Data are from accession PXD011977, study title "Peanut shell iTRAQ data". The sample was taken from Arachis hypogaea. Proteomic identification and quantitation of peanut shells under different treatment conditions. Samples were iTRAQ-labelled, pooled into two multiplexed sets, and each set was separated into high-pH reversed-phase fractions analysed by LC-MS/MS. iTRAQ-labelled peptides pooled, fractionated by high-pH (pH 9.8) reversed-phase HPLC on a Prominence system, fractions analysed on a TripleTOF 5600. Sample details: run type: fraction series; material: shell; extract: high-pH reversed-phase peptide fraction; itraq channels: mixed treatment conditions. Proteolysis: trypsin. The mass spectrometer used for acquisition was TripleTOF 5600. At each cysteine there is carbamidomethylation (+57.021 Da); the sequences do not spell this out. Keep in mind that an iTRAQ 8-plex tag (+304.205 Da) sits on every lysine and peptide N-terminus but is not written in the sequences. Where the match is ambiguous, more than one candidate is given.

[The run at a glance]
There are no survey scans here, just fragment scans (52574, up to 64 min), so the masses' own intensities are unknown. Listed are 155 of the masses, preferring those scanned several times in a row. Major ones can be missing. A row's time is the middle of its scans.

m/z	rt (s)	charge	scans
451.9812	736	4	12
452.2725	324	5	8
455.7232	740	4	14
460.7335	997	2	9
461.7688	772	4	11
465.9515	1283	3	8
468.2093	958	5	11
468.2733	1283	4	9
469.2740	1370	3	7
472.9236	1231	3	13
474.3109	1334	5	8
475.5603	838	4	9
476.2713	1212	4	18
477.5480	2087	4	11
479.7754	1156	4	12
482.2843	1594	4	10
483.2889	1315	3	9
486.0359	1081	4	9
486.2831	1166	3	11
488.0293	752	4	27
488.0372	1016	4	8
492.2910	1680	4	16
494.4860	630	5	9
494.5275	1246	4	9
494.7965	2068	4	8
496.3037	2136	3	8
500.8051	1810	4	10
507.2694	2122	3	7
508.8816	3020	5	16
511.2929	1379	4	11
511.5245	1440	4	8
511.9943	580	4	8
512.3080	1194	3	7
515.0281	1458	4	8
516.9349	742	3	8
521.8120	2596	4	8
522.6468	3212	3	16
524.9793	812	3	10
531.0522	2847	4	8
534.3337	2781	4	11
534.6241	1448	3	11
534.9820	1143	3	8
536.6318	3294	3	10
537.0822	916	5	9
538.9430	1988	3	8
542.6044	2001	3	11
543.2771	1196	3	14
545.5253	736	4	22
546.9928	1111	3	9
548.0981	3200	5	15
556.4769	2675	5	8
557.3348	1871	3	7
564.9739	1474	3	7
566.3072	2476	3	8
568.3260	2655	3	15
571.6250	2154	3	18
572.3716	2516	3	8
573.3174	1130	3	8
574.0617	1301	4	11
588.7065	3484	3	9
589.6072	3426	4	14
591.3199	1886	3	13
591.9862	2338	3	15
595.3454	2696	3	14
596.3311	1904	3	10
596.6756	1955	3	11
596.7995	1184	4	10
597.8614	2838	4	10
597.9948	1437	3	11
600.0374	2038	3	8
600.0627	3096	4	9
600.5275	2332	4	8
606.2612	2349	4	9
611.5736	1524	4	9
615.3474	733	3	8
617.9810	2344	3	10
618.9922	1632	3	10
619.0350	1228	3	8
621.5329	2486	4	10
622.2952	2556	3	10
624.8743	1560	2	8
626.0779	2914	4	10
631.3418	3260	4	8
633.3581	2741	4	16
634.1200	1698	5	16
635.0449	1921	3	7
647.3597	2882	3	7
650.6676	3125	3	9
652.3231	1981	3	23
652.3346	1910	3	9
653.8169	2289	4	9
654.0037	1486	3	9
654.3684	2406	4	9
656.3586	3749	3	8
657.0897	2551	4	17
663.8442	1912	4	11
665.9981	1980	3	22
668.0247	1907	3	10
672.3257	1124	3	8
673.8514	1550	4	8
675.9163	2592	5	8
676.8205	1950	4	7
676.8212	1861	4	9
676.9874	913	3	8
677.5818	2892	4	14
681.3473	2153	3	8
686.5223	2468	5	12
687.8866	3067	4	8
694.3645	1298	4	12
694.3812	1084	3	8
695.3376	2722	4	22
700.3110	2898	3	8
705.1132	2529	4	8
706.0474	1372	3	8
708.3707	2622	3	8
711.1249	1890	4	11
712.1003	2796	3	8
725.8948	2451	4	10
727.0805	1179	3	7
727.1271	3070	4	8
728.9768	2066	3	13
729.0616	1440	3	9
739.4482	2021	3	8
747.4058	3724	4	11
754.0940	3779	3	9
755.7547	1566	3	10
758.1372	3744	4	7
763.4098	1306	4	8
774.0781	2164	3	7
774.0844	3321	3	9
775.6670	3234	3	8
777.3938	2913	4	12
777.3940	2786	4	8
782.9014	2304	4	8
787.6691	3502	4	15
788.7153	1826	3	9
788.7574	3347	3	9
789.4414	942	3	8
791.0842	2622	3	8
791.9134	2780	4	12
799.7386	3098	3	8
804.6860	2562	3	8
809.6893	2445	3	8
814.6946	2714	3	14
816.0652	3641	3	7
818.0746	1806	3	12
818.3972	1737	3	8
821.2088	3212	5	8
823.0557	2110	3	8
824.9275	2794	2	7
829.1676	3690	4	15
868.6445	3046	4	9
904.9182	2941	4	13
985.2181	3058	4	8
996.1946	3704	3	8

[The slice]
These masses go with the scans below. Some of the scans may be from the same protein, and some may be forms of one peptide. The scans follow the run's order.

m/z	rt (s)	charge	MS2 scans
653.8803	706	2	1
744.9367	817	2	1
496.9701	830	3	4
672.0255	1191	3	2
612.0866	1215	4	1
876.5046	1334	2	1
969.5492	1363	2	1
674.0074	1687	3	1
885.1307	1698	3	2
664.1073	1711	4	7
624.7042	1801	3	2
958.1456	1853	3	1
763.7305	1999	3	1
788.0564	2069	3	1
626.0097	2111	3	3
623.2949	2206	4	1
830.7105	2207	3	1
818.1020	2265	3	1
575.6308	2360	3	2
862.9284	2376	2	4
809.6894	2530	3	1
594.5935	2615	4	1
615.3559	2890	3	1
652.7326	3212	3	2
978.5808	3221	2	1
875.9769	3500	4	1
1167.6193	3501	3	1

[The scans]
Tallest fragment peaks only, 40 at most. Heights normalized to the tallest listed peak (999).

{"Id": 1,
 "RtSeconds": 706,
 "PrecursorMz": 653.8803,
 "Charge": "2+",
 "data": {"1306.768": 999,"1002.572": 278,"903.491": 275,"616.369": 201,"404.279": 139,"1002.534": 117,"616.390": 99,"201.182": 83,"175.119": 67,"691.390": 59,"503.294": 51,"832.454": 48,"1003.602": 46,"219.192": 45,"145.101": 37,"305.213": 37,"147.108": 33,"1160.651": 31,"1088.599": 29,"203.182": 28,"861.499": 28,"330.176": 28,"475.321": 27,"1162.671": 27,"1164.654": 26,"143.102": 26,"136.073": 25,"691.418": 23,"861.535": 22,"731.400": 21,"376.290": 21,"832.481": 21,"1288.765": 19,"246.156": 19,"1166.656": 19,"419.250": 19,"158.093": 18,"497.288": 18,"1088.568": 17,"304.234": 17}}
Putative peptide: VATDIGVTAR, 99%
Peaks accounted for: y1-NH3 at 158.093, y1 at 175.119, y2 at 246.156, tag ion at 305.213, y3-NH3 at 330.176, a1 at 376.290, b1 at 404.279, b2 at 475.321, y5 at 503.294, b4 at 691.390, y7 at 731.400, y8 at 832.454, b6 at 861.499, y9 at 903.491, prec at 1306.768

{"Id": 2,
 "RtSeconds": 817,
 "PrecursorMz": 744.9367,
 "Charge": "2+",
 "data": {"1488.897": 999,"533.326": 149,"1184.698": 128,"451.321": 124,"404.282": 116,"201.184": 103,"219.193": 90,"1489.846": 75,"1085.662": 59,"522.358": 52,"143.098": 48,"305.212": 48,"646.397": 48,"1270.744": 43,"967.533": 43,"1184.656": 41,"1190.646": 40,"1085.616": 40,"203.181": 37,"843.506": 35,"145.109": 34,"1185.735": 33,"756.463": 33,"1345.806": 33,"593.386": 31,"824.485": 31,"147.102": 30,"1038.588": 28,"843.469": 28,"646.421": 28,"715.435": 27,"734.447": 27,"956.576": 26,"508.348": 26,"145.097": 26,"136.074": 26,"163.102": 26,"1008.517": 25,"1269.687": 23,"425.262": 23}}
Putative peptide: VEISYAAK, 99%
Peaks accounted for: immonium Y at 136.074, tag ion at 305.212, b1 at 404.282, y1 at 451.321, y2 at 522.358, b2 at 533.326, y3 at 593.386, b4-H2O at 715.435, y4 at 756.463, y6 at 956.576, b6 at 967.533, b7 at 1038.588, y7 at 1085.616, prec at 1488.897

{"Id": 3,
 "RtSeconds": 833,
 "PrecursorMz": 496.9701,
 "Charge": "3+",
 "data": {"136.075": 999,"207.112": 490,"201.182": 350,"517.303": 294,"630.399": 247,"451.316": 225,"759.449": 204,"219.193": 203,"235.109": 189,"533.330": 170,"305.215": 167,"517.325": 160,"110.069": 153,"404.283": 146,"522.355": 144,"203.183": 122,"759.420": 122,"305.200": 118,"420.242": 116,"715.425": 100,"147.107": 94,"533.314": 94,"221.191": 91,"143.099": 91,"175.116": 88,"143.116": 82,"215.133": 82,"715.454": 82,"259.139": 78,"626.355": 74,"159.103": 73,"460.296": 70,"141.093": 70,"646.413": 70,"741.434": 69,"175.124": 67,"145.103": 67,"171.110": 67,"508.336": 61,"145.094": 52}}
Same neutral mass as scan 2, at another charge and at about the same time. Recurring here: that scan's b1, b2, y1 and y2.
Putative peptide: VEISYAAK, 99%
Peaks accounted for: immonium Y at 136.075, tag ion at 305.215, b1 at 404.283, y1 at 451.316, y2 at 522.355, b2 at 533.330, b3 at 646.413, b4-H2O at 715.425

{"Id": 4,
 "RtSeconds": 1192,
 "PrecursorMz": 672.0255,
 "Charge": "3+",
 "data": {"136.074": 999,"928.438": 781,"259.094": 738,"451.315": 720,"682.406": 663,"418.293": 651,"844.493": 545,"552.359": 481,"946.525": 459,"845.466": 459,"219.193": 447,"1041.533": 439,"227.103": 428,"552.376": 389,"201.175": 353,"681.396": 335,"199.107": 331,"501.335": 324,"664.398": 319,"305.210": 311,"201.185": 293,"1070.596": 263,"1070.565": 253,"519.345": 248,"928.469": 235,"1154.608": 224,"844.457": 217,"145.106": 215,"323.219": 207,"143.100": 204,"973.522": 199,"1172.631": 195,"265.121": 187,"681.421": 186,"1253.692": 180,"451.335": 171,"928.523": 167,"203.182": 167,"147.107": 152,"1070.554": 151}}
Putative peptide: unknown

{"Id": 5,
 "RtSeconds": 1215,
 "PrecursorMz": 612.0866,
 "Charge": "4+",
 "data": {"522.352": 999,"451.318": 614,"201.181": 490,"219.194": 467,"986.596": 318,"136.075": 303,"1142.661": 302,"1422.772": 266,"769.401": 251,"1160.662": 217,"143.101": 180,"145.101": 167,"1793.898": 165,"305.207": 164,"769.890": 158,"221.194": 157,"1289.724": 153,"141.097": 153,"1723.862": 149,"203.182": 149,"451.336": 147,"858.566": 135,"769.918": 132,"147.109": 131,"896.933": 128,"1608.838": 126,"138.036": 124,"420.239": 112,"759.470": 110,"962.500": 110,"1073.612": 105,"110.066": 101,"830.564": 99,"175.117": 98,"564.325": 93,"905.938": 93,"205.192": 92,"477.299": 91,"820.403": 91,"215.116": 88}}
Putative peptide: RLNAVQSSFDDADSIAK, 99%
Peaks accounted for: y1 at 451.318, y2 at 522.352, b4 at 759.470, b11²⁺ at 769.401, b14-H2O²⁺ at 896.933, b14²⁺ at 905.938, b15²⁺ at 962.500, b6 at 986.596, b8-H2O at 1142.661, b8 at 1160.662, b9-H2O at 1289.724, b10 at 1422.772, b12 at 1608.838, b13 at 1723.862

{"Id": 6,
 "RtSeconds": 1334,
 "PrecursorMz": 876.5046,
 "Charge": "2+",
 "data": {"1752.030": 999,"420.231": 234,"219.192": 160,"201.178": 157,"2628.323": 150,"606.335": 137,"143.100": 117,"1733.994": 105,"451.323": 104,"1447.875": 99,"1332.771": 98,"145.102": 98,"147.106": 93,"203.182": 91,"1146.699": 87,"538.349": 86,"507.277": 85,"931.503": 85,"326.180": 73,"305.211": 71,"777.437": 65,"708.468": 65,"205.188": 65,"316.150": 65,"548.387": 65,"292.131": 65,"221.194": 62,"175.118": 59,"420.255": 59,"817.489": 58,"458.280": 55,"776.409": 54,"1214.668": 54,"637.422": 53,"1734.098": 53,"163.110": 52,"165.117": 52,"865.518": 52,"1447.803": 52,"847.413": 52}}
Putative peptide: N(+0.98)SVPLDIAVSK, 95%
Peaks accounted for: tag ion at 305.211, y1 at 451.323, b2 at 507.277, y2 at 538.349, b3 at 606.335, y3 at 637.422, y4 at 708.468, b6 at 931.503, y8 at 1146.699, prec at 1752.030

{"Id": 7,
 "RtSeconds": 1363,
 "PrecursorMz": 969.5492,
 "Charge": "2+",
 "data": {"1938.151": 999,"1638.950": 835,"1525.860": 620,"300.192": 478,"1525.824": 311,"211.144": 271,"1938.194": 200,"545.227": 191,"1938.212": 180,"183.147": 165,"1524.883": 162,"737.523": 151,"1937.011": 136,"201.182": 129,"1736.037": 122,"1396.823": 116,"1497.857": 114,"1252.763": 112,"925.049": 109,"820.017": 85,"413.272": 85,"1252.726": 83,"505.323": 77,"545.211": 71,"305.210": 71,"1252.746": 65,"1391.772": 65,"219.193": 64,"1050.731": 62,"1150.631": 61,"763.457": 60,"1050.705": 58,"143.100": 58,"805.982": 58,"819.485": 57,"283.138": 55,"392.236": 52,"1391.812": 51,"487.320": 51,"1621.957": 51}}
Putative peptide: KVTISDSGELPIA, 99%
Peaks accounted for: LP-CO internal at 183.147, LP internal at 211.144, y3 at 300.192, tag ion at 305.210, y4 at 413.272, b1 at 737.523, b12²⁺ at 925.049, b4 at 1050.705, b6 at 1252.763, b8 at 1396.823, b9 at 1525.860, b10-NH3 at 1621.957, b10 at 1638.950, b11 at 1736.037

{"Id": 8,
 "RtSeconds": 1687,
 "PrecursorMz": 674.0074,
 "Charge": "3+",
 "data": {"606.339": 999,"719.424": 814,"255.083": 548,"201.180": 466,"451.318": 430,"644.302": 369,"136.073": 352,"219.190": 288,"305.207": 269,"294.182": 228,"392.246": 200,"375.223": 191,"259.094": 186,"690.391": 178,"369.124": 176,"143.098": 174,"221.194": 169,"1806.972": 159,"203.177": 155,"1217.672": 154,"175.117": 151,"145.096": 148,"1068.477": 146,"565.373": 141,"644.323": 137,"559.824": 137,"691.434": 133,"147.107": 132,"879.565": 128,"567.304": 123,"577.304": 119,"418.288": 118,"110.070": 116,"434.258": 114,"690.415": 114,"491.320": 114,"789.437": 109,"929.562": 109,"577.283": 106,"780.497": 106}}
Putative peptide: FDGGSDGAGYVLSDSIR, 90%
Peaks accounted for: immonium Y at 136.073, y1 at 175.117, b2 at 567.304, y5 at 577.304, y7 at 789.437, b9 at 1068.477

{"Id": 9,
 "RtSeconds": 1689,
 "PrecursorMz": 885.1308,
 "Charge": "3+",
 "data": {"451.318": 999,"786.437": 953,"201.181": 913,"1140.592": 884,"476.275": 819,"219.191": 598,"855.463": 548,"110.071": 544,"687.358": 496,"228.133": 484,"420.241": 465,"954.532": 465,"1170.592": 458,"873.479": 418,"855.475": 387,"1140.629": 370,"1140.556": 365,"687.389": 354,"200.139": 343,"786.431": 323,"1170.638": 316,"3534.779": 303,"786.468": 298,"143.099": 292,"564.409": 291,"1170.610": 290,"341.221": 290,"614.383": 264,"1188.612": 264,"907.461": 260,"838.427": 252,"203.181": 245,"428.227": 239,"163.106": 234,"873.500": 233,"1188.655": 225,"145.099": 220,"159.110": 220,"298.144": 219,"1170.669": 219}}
Putative peptide: GNPNVSVESVILPDGEQYK, 90%
Peaks accounted for: y1 at 451.318, b2 at 476.275, y2 at 614.383, b5 at 786.437, b6-H2O at 855.463, b6 at 873.479, b7-H2O at 954.532, y7 at 1140.592, b9-H2O at 1170.610, b9 at 1188.612

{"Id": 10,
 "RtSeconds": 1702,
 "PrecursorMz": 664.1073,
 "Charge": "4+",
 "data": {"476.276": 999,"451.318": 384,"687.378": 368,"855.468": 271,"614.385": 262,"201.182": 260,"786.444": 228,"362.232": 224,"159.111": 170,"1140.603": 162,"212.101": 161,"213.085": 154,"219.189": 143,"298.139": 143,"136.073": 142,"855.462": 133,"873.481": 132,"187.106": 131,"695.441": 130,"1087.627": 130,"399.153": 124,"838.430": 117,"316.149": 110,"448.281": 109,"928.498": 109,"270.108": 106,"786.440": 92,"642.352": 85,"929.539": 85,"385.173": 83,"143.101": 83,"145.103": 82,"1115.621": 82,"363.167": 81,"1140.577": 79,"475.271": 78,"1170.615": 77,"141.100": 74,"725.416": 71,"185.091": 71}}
Same neutral mass as scan 9, at another charge and at about the same time. The peaks in common include that scan's b2, b5, b6, y1, y2 and y7.
Putative peptide: GNPNVSVESVILPDGEQYK, 99%
Peaks accounted for: immonium Y at 136.073, VS-CO internal at 159.111, PD-CO internal at 185.091, VS internal at 187.106, NP internal at 212.101, PD internal at 213.085, PDG internal at 270.108, SVE-H2O internal at 298.139, SVE internal at 316.149, b1 at 362.232, PDGE internal at 399.153, a2 at 448.281, y1 at 451.318, b2 at 476.276, y2 at 614.385, b4 at 687.378, y3-NH3 at 725.416, b5 at 786.440, b6-H2O at 855.462, b6 at 873.481, y5 at 928.498, y7 at 1140.577, b9-H2O at 1170.615

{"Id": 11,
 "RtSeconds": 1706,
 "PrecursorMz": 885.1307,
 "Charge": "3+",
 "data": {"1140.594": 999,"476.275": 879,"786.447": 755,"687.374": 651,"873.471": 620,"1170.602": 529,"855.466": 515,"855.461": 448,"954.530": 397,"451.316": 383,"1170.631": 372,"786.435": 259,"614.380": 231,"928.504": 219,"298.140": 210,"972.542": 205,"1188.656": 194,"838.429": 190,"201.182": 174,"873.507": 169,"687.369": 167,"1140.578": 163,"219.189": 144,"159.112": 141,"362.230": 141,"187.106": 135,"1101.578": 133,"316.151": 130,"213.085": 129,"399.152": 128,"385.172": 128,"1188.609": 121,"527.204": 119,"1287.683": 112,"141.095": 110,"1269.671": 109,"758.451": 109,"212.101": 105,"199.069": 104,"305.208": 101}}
The same precursor as scan 9 and at about the same time. Shared peaks include that scan's b2, b5, b6, b9, y1, y2 and y7.
Putative peptide: GNPNVSVESVILPDGEQYK, 99%
Peaks accounted for: VS-CO internal at 159.112, VS internal at 187.106, NP internal at 212.101, PD internal at 213.085, SVE-H2O internal at 298.140, SVE internal at 316.151, b1 at 362.230, PDGE internal at 399.152, y1 at 451.316, b2 at 476.275, PDGEQ internal at 527.204, y2 at 614.380, b4 at 687.374, b5 at 786.435, b6-H2O at 855.461, b6 at 873.471, y5 at 928.504, b7-H2O at 954.530, b7 at 972.542, b8 at 1101.578, y7 at 1140.578, b9-H2O at 1170.602, b9 at 1188.609, b10-H2O at 1269.671, b10 at 1287.683

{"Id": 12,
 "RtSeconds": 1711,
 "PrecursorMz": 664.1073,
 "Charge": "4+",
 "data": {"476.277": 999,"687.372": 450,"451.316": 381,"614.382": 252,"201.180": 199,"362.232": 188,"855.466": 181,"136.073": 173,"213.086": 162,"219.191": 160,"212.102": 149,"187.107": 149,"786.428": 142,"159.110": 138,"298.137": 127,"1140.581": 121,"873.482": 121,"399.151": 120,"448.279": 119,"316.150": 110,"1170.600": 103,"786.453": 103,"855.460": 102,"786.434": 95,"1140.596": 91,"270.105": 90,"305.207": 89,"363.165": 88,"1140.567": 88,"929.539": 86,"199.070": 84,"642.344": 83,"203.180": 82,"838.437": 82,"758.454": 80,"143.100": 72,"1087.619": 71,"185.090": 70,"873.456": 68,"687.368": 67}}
The same precursor as scan 10 and at about the same time. Shared peaks include that scan's b1, b2, b4, b5, b6, y1, y2 and y7.
Putative peptide: GNPNVSVESVILPDGEQYK, 90%
Peaks accounted for: immonium Y at 136.073, PD-CO internal at 185.090, VS internal at 187.107, NP internal at 212.102, PD internal at 213.086, PDG internal at 270.105, SVE-H2O internal at 298.137, SVE internal at 316.150, b1 at 362.232, PDGE internal at 399.151, a2 at 448.279, y1 at 451.316, b2 at 476.277, y2 at 614.382, b4 at 687.372, b5 at 786.434, b6-H2O at 855.466, b6 at 873.482, y7 at 1140.581, b9-H2O at 1170.600

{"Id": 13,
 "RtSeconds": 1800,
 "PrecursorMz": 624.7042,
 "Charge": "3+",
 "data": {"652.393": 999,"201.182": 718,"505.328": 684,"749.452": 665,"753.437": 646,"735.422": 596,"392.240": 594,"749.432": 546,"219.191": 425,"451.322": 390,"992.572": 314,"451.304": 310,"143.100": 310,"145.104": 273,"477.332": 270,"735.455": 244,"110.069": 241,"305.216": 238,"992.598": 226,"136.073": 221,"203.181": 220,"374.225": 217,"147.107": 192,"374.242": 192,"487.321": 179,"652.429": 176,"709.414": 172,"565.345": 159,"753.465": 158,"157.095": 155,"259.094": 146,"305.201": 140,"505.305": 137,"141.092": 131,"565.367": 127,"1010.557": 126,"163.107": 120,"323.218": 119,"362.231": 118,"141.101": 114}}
Putative peptide: SLFTIGSLPSNK, 99%
Peaks accounted for: b1 at 392.240, y1 at 451.322, a2 at 477.332, b2-H2O at 487.321, b2 at 505.328, y2 at 565.367, b3 at 652.393, b4-H2O at 735.422, y4 at 749.452, b4 at 753.437, b7-H2O at 992.572

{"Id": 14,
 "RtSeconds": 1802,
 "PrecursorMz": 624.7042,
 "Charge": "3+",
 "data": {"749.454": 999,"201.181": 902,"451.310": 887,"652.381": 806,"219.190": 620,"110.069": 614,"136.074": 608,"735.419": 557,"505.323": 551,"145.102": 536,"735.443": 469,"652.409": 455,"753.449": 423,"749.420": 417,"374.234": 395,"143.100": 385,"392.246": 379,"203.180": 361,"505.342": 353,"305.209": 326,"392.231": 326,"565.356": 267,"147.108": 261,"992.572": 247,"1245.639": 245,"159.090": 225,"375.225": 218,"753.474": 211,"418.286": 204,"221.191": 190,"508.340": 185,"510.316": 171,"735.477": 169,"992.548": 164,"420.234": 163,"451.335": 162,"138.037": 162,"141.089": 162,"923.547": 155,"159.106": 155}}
The same precursor as scan 13 and at about the same time. Recurring here: scan 13's b1, b2, b3, b4, y1, y2 and y4.
Putative peptide: SLFTIGSLPSNK, 99%
Peaks accounted for: tag ion at 305.209, y4²⁺ at 375.225, b1 at 392.246, y1 at 451.310, b2 at 505.323, y2 at 565.356, y3 at 652.381, b3 at 652.409, b4-H2O at 735.443, y4 at 749.454, b4 at 753.449, b6 at 923.547, b7-H2O at 992.572

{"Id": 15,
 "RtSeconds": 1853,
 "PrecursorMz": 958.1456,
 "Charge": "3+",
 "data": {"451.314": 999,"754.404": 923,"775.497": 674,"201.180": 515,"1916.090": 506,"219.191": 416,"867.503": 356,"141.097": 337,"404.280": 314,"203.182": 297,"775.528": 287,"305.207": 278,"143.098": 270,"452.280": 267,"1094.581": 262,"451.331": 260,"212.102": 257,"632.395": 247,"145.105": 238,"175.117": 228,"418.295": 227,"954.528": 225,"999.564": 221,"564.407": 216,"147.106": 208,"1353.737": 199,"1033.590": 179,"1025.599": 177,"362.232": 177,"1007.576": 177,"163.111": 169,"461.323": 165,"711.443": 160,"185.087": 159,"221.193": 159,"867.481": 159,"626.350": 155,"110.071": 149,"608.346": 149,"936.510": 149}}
Putative peptide: FSSQISASIQNAGEDEEPNIK, 99%
Peaks accounted for: y1 at 451.314, b1 at 452.280, y2 at 564.407, b3-H2O at 608.346, b3 at 626.350, b4 at 754.404, y4 at 775.497, b5 at 867.481, b6-H2O at 936.510, b6 at 954.528, y6 at 1033.590, b8-H2O at 1094.581, b10 at 1353.737

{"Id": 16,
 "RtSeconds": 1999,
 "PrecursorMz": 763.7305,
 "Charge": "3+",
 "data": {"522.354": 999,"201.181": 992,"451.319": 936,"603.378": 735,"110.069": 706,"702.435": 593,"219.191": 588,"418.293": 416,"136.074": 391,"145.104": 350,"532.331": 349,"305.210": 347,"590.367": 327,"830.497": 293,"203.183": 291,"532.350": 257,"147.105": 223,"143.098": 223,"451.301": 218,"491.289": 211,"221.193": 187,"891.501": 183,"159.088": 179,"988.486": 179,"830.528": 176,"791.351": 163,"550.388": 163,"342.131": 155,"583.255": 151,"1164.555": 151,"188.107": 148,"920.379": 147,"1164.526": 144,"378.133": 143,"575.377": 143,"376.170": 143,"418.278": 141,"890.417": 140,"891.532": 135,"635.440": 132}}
Putative peptide: LNAVQSSFDDADSIAK, 99%
Peaks accounted for: tag ion at 305.210, b1 at 418.293, y1 at 451.319, y2 at 522.354, b2 at 532.331, a3 at 575.377, b3 at 603.378, y3 at 635.440, b4 at 702.435, b5 at 830.497, y6-NH3 at 891.501

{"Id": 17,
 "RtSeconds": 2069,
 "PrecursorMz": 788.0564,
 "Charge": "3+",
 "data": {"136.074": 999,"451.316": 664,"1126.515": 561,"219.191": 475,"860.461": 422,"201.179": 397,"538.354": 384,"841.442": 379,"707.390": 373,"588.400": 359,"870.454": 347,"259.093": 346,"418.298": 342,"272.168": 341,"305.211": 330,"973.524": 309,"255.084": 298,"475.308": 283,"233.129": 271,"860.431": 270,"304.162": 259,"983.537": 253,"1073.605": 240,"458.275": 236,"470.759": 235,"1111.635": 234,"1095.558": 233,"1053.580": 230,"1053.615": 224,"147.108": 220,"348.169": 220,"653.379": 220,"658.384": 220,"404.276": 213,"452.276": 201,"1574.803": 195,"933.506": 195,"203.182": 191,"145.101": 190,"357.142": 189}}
Putative peptide: FDGGSDDAGYVLSDSISVPR isolated at M+1, 75%
Peaks accounted for: immonium Y at 136.074, y2 at 272.168, tag ion at 305.211, b1 at 452.276, y4 at 458.275, y6 at 658.384, y8 at 860.461, y9 at 973.524, b9 at 1126.515

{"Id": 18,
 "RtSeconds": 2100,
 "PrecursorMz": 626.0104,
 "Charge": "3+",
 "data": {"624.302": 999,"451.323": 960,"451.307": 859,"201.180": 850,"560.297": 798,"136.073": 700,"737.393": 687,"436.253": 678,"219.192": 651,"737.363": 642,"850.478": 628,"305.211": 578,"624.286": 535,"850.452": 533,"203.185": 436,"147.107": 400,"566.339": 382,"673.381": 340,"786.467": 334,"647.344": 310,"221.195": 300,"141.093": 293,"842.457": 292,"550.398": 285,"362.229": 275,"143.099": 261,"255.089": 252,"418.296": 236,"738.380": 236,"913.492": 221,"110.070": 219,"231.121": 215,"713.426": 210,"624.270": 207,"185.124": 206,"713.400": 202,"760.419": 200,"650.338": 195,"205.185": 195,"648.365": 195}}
Putative peptide: GM(+15.99)DLLLAEFDK, 99%
Peaks accounted for: tag ion at 305.211, b1 at 362.229, y1 at 451.323, b3-CH4SO at 560.297, y2 at 566.339, b3 at 624.302, b4-CH4SO at 673.381, y3 at 713.426, b4 at 737.393, b5-CH4SO at 786.467, y4 at 842.457, b5 at 850.452, y5 at 913.492

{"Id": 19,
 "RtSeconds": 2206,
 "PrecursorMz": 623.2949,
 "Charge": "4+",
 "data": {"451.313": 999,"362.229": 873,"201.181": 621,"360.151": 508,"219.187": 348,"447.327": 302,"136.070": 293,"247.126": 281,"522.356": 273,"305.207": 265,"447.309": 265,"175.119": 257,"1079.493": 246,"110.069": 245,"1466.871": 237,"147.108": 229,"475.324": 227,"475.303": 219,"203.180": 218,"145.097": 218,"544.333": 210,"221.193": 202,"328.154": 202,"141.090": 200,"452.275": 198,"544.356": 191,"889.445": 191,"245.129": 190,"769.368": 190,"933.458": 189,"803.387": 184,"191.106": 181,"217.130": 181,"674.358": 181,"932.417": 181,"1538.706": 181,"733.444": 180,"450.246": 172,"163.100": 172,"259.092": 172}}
Putative peptide: GISM(+15.99)EDPFDVFEESHQFR, 90%
Peaks accounted for: immonium H at 110.069, y1 at 175.119, b1 at 362.229, a2 at 447.327, y3 at 450.246, b2 at 475.324, b3-H2O at 544.333, y12²⁺ at 769.368, y6 at 803.387, y7 at 932.417, y8 at 1079.493

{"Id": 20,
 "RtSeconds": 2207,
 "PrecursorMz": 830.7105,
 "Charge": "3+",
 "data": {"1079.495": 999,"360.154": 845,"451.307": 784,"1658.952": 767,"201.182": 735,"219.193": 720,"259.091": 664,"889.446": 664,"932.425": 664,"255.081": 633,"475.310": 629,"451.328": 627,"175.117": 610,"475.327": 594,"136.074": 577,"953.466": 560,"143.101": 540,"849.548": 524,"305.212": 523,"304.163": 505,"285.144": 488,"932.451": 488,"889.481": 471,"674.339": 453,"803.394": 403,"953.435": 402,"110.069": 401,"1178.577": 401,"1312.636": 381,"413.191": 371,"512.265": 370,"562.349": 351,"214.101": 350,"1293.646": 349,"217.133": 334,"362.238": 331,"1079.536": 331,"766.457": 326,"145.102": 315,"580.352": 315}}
Same neutral mass as scan 19, in a different charge state and at about the same time. The peaks in common include that scan's b1, y1, y6, y7 and y8.
Putative peptide: GISM(+15.99)EDPFDVFEESHQFR, 99%
Peaks accounted for: immonium H at 110.069, y1 at 175.117, tag ion at 305.212, DPF internal at 360.154, b1 at 362.238, b2 at 475.310, b3 at 562.349, y5 at 674.339, y6 at 803.394, y7 at 932.425, b6 at 953.466, y8 at 1079.495, y9 at 1178.577

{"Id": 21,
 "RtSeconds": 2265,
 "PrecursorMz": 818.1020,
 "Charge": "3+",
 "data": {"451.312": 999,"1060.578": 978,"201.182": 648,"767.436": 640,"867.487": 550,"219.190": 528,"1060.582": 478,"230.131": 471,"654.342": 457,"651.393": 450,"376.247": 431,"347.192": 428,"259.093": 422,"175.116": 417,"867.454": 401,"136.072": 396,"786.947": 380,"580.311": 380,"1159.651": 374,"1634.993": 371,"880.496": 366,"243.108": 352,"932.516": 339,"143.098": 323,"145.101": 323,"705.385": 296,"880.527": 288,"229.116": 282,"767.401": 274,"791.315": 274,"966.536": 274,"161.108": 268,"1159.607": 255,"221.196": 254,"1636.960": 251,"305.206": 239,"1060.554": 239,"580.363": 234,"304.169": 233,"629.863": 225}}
Putative peptide: ANQSINQVVEVVTDAEK, 99%
Peaks accounted for: b1 at 376.247, y1 at 451.312, y2 at 580.363, y3 at 651.393, b4 at 705.385, y5 at 867.487, b6 at 932.516, y6 at 966.536, b7 at 1060.578, b8 at 1159.651

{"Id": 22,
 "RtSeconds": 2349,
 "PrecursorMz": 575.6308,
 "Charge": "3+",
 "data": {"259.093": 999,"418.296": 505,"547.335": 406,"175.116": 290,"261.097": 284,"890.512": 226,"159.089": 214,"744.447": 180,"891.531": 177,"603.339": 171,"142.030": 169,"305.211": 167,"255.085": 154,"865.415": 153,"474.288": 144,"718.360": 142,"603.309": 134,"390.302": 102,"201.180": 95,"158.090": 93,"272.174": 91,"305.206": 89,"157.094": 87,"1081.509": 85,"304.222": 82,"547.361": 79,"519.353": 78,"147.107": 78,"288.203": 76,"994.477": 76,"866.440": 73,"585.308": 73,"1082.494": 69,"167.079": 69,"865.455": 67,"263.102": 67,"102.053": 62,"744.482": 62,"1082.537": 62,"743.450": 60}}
Putative peptide: LEPSEFDEWIR, 99%
Peaks accounted for: y1-NH3 at 158.090, immonium W at 159.089, y1 at 175.116, y2 at 288.203, tag ion at 305.211, a1 at 390.302, b1 at 418.296, y3 at 474.288, a2 at 519.353, b2 at 547.335, y4-H2O at 585.308, y5 at 718.360, y6 at 865.415, y7 at 994.477, y8 at 1081.509

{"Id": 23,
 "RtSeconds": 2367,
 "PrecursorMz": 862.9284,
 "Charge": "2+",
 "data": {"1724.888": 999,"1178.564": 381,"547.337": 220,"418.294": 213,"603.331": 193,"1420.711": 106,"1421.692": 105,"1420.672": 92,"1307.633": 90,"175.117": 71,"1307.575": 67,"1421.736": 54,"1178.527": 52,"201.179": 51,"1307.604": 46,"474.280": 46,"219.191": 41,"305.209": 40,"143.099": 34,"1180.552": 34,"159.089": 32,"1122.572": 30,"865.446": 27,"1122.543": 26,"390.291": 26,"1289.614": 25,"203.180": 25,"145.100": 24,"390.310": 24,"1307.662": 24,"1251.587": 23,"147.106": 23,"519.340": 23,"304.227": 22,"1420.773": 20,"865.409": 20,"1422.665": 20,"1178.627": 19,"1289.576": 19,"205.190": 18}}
The same neutral mass as scan 22, in a different charge state and at about the same time. Recurring here: scan 22's b1, b2, y1, y3 and y6.
Putative peptide: LEPSEFDEWIR, 99%
Peaks accounted for: immonium W at 159.089, y1 at 175.117, tag ion at 305.209, b1 at 418.294, y3 at 474.280, a2 at 519.340, b2 at 547.337, y4 at 603.331, y6 at 865.409, b7 at 1122.572, y9 at 1178.564, b8 at 1251.587, y10-H2O at 1289.576, y10 at 1307.604

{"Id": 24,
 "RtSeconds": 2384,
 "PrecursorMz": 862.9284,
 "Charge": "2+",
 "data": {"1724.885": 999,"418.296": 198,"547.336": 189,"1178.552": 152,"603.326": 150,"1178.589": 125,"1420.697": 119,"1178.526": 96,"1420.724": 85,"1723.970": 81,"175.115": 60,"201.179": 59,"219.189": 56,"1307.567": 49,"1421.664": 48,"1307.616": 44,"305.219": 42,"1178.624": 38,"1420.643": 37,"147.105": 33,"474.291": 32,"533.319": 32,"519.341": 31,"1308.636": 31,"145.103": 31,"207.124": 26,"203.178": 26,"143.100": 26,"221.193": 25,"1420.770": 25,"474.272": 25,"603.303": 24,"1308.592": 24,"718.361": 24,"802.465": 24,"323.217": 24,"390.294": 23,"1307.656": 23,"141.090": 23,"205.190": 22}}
Same precursor as scan 23 and at about the same time. Recurring here: scan 23's b1, b2, y3, y4 and y9.
Putative peptide: LEPSEFDEWIR, 99%
Peaks accounted for: b1 at 418.296, y3 at 474.291, a2 at 519.341, b2 at 547.336, y4 at 603.326, y5 at 718.361, y9 at 1178.552, y10 at 1307.567, prec at 1724.885

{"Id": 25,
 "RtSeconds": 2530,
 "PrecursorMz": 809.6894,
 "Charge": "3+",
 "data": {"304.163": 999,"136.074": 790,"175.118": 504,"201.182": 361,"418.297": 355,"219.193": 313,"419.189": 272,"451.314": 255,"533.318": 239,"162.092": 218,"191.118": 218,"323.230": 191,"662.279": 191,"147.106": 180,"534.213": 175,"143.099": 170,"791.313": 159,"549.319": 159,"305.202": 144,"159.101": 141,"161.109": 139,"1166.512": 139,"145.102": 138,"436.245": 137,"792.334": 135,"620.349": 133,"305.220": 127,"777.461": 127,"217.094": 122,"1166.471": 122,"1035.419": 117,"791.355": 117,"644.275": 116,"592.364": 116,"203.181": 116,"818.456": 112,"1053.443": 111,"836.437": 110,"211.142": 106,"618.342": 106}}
Putative peptide: none found

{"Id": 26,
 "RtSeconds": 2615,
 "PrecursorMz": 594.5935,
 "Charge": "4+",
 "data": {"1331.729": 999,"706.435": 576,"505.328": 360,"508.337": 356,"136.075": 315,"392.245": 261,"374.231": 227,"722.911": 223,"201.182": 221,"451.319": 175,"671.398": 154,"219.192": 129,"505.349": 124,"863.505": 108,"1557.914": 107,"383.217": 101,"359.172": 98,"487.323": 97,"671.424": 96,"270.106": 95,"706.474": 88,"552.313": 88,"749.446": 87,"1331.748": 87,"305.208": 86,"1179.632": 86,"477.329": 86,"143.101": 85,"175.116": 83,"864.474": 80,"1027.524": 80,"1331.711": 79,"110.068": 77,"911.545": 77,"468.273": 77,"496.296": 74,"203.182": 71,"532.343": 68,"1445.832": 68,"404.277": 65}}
Putative peptide: YGPRPIDLDILFYGK, 99%
Peaks accounted for: immonium Y at 136.075, y1 at 451.319, b1 at 468.273, y2 at 508.337, b7²⁺ at 552.313, y3 at 671.398, b10²⁺ at 722.911, b9 at 1331.729, b11 at 1557.914
Probable co-eluting peptide: SLPFNVTEGPDGFPLIHAR, charge 4, m/z 593.57; its peaks: y3 at 383.217, y4 at 496.296, b2 at 505.328, y6 at 706.435, b4 at 749.446, y11 at 1179.632

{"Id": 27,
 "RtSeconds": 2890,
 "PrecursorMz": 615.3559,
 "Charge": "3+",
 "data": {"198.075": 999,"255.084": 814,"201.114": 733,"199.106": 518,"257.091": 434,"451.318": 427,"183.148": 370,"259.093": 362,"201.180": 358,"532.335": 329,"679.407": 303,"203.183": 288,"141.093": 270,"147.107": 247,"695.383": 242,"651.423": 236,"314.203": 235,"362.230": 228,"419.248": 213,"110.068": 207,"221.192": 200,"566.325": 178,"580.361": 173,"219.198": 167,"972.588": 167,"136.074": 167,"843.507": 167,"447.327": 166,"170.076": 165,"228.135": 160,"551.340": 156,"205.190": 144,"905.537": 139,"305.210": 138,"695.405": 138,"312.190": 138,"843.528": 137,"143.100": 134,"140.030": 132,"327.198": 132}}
Putative peptide: none found

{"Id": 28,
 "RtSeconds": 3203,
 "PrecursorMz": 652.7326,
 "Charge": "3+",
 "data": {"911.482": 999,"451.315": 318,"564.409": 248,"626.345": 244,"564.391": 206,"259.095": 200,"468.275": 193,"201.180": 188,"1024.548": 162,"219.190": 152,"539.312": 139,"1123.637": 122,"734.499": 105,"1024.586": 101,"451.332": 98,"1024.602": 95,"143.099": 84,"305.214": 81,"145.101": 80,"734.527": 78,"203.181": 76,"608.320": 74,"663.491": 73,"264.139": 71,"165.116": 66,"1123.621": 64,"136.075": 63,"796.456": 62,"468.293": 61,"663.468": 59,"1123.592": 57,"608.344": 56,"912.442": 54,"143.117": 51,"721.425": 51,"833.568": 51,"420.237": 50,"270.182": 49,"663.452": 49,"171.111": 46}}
Putative peptide: YASIGDIVVAVIK, 99%
Peaks accounted for: immonium Y at 136.075, IG-CO internal at 143.117, IG internal at 171.111, VVA internal at 270.182, tag ion at 305.214, y1 at 451.315, b1 at 468.275, b2 at 539.312, y2 at 564.409, b3-H2O at 608.344, b3 at 626.345, y3 at 663.468, b4-H2O at 721.425, y4 at 734.499, b5 at 796.456, y5 at 833.568, b6 at 911.482, b7 at 1024.548, b8 at 1123.637

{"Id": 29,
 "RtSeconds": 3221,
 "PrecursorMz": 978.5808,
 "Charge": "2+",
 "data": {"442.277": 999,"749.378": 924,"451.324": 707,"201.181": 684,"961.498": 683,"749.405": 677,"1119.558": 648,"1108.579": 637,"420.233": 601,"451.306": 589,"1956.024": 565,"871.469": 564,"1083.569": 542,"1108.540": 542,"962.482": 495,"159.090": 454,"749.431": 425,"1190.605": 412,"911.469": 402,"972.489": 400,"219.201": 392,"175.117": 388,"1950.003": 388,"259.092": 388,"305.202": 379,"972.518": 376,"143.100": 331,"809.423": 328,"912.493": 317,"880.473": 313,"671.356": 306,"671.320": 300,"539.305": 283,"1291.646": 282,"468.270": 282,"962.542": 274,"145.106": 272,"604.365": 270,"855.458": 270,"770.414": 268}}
Same neutral mass as scan 28, in a different charge state and at about the same time. Recurring here: that scan's b1, b2, b6 and y1.
Putative peptide: YASIGDIVVAVIK, 90%
Peaks accounted for: y1 at 451.324, b1 at 468.270, b2 at 539.305, b6 at 911.469

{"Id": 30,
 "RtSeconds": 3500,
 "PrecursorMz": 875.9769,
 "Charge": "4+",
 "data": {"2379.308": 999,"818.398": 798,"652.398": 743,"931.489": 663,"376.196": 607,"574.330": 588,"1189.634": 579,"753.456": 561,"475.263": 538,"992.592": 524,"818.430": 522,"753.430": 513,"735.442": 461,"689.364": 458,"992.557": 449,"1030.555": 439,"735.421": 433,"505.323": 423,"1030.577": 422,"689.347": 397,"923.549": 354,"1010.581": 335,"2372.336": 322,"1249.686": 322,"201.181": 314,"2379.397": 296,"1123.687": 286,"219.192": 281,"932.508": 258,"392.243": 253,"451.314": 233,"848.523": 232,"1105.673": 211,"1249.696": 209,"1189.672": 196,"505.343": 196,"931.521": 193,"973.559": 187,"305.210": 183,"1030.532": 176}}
Against scan 13, this peptide measures about 1628.79 Da heavier. The peaks in common include that scan's b1, b2 and b3.
Putative peptide: SLFTIGSLPSNKLEFEVVLEDVVSNR, 99%
Peaks accounted for: y3 at 376.196, b1 at 392.243, y4 at 475.263, b2 at 505.323, y5 at 574.330, b3 at 652.398, y6 at 689.364, b4-H2O at 735.442, b4 at 753.456, y7 at 818.398, b5-H2O at 848.523, b6 at 923.549, y8 at 931.489, PSNKLE internal at 973.559, b7-H2O at 992.557, b7 at 1010.581, y9 at 1030.555, b8-H2O at 1105.673, b8 at 1123.687, y18²⁺ at 1189.634, b16 at 2372.336

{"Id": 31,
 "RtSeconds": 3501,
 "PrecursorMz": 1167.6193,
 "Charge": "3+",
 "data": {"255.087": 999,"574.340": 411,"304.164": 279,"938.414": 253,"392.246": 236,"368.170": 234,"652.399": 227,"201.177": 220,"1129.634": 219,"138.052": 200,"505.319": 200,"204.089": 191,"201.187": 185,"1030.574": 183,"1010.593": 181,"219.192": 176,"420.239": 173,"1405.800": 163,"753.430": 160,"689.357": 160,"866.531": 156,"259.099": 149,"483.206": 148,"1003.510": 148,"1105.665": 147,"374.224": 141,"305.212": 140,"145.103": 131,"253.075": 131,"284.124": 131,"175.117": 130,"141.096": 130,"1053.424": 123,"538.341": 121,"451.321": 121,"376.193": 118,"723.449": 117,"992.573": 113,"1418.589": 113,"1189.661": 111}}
The same neutral mass as scan 30, at another charge and at about the same time. Shared peaks include scan 30's b1, b3, b7, y3, y5 and y6.
Putative peptide: SLFTIGSLPSNKLEFEVVLEDVVSNR, 90%
Peaks accounted for: y1 at 175.117, tag ion at 305.212, y3 at 376.193, b1 at 392.246, y5 at 574.340, b3 at 652.399, y6 at 689.357, b4 at 753.430, b5 at 866.531, b7-H2O at 992.573, b7 at 1010.593, b8-H2O at 1105.665, y10 at 1129.634, y18²⁺ at 1189.661

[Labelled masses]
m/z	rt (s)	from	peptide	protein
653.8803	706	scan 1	VATDIGVTAR	Uncharacterized protein (A0A445CL32)
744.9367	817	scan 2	VEISYAAK	Protein argonaute (A0A444ZB98)
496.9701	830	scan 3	VEISYAAK	Protein argonaute (A0A444ZB98)
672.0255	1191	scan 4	unknown	-
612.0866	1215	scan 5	RLNAVQSSFDDADSIAK	NAD(P)-binding domain-containing protein (A0A445A9P7)
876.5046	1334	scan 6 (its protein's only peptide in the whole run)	N(+0.98)SVPLDIAVSK	AnnAh2 (rests on one peptide)
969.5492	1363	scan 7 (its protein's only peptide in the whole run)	KVTISDSGELPIA	Peptidyl-prolyl cis-trans isomerase (A0A6B9VCV4) (rests on one peptide)
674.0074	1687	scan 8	FDGGSDGAGYVLSDSIR	a variant or close relative of Uncharacterized protein (A0A445CL32)
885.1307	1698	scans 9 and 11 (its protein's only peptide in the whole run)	GNPNVSVESVILPDGEQYK	3-dehydroquinate synthase, chloroplastic (A0A444WUN5) (rests on one peptide)
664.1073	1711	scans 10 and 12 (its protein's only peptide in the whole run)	GNPNVSVESVILPDGEQYK	3-dehydroquinate synthase, chloroplastic (A0A444WUN5) (rests on one peptide)
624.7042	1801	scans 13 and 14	SLFTIGSLPSNK	Protein argonaute (A0A444ZB98)
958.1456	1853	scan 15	FSSQISASIQNAGEDEEPNIK	NAD(P)-binding domain-containing protein (A0A445A9P7)
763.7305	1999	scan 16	LNAVQSSFDDADSIAK	NAD(P)-binding domain-containing protein (A0A445A9P7)
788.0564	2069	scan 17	FDGGSDDAGYVLSDSISVPR isolated at M+1 (uncertain)	Uncharacterized protein (A0A445CL32), if the peptide is right
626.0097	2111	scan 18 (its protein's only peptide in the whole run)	GM(+15.99)DLLLAEFDK	ATP synthase 24 kDa subunit, mitochondrial (A0A445DS79) (rests on one peptide)
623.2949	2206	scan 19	GISM(+15.99)EDPFDVFEESHQFR	Protein argonaute (A0A444ZB98)
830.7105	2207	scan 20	GISM(+15.99)EDPFDVFEESHQFR	Protein argonaute (A0A444ZB98)
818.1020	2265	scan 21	ANQSINQVVEVVTDAEK	RNA helicase (A0A445EQ70)
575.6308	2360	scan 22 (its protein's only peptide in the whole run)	LEPSEFDEWIR	EF-hand domain-containing protein (A0A444Z8W2) (rests on one peptide)
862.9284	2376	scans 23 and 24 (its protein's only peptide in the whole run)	LEPSEFDEWIR	EF-hand domain-containing protein (A0A444Z8W2) (rests on one peptide)
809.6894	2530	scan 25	unknown	-
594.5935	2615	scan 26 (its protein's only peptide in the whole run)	YGPRPIDLDILFYGK	Pterin-binding domain-containing protein (A0A445CI71) (rests on one peptide)
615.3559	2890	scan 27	unknown	-
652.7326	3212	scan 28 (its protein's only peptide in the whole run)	YASIGDIVVAVIK	50S ribosomal protein L14, chloroplastic (A0A445DVU6) (rests on one peptide)
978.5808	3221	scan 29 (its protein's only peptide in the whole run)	YASIGDIVVAVIK	50S ribosomal protein L14, chloroplastic (A0A445DVU6) (rests on one peptide)
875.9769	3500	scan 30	SLFTIGSLPSNKLEFEVVLEDVVSNR	Protein argonaute (A0A444ZB98)
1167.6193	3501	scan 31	SLFTIGSLPSNKLEFEVVLEDVVSNR	Protein argonaute (A0A444ZB98)

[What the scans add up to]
- Scans 1 and 8: 2 peptides of Uncharacterized protein (Ahy_A06g026617, A0A445CL32) or of its close relatives. Scan 17 may belong here too.
- Scans 2, 3, 13, 14, 19, 20, 30 and 31: 4 peptides of Protein argonaute (Ahy_B04g068985, A0A444ZB98). These scans cover residues 126-151, 182-189 and 523-540 of its 912 residues.
- Scans 5, 15 and 16: 3 peptides of NAD(P)-binding domain-containing protein (Ahy_B03g068348, A0A445A9P7). These scans cover residues 160-176 and 438-458 of its 522 residues.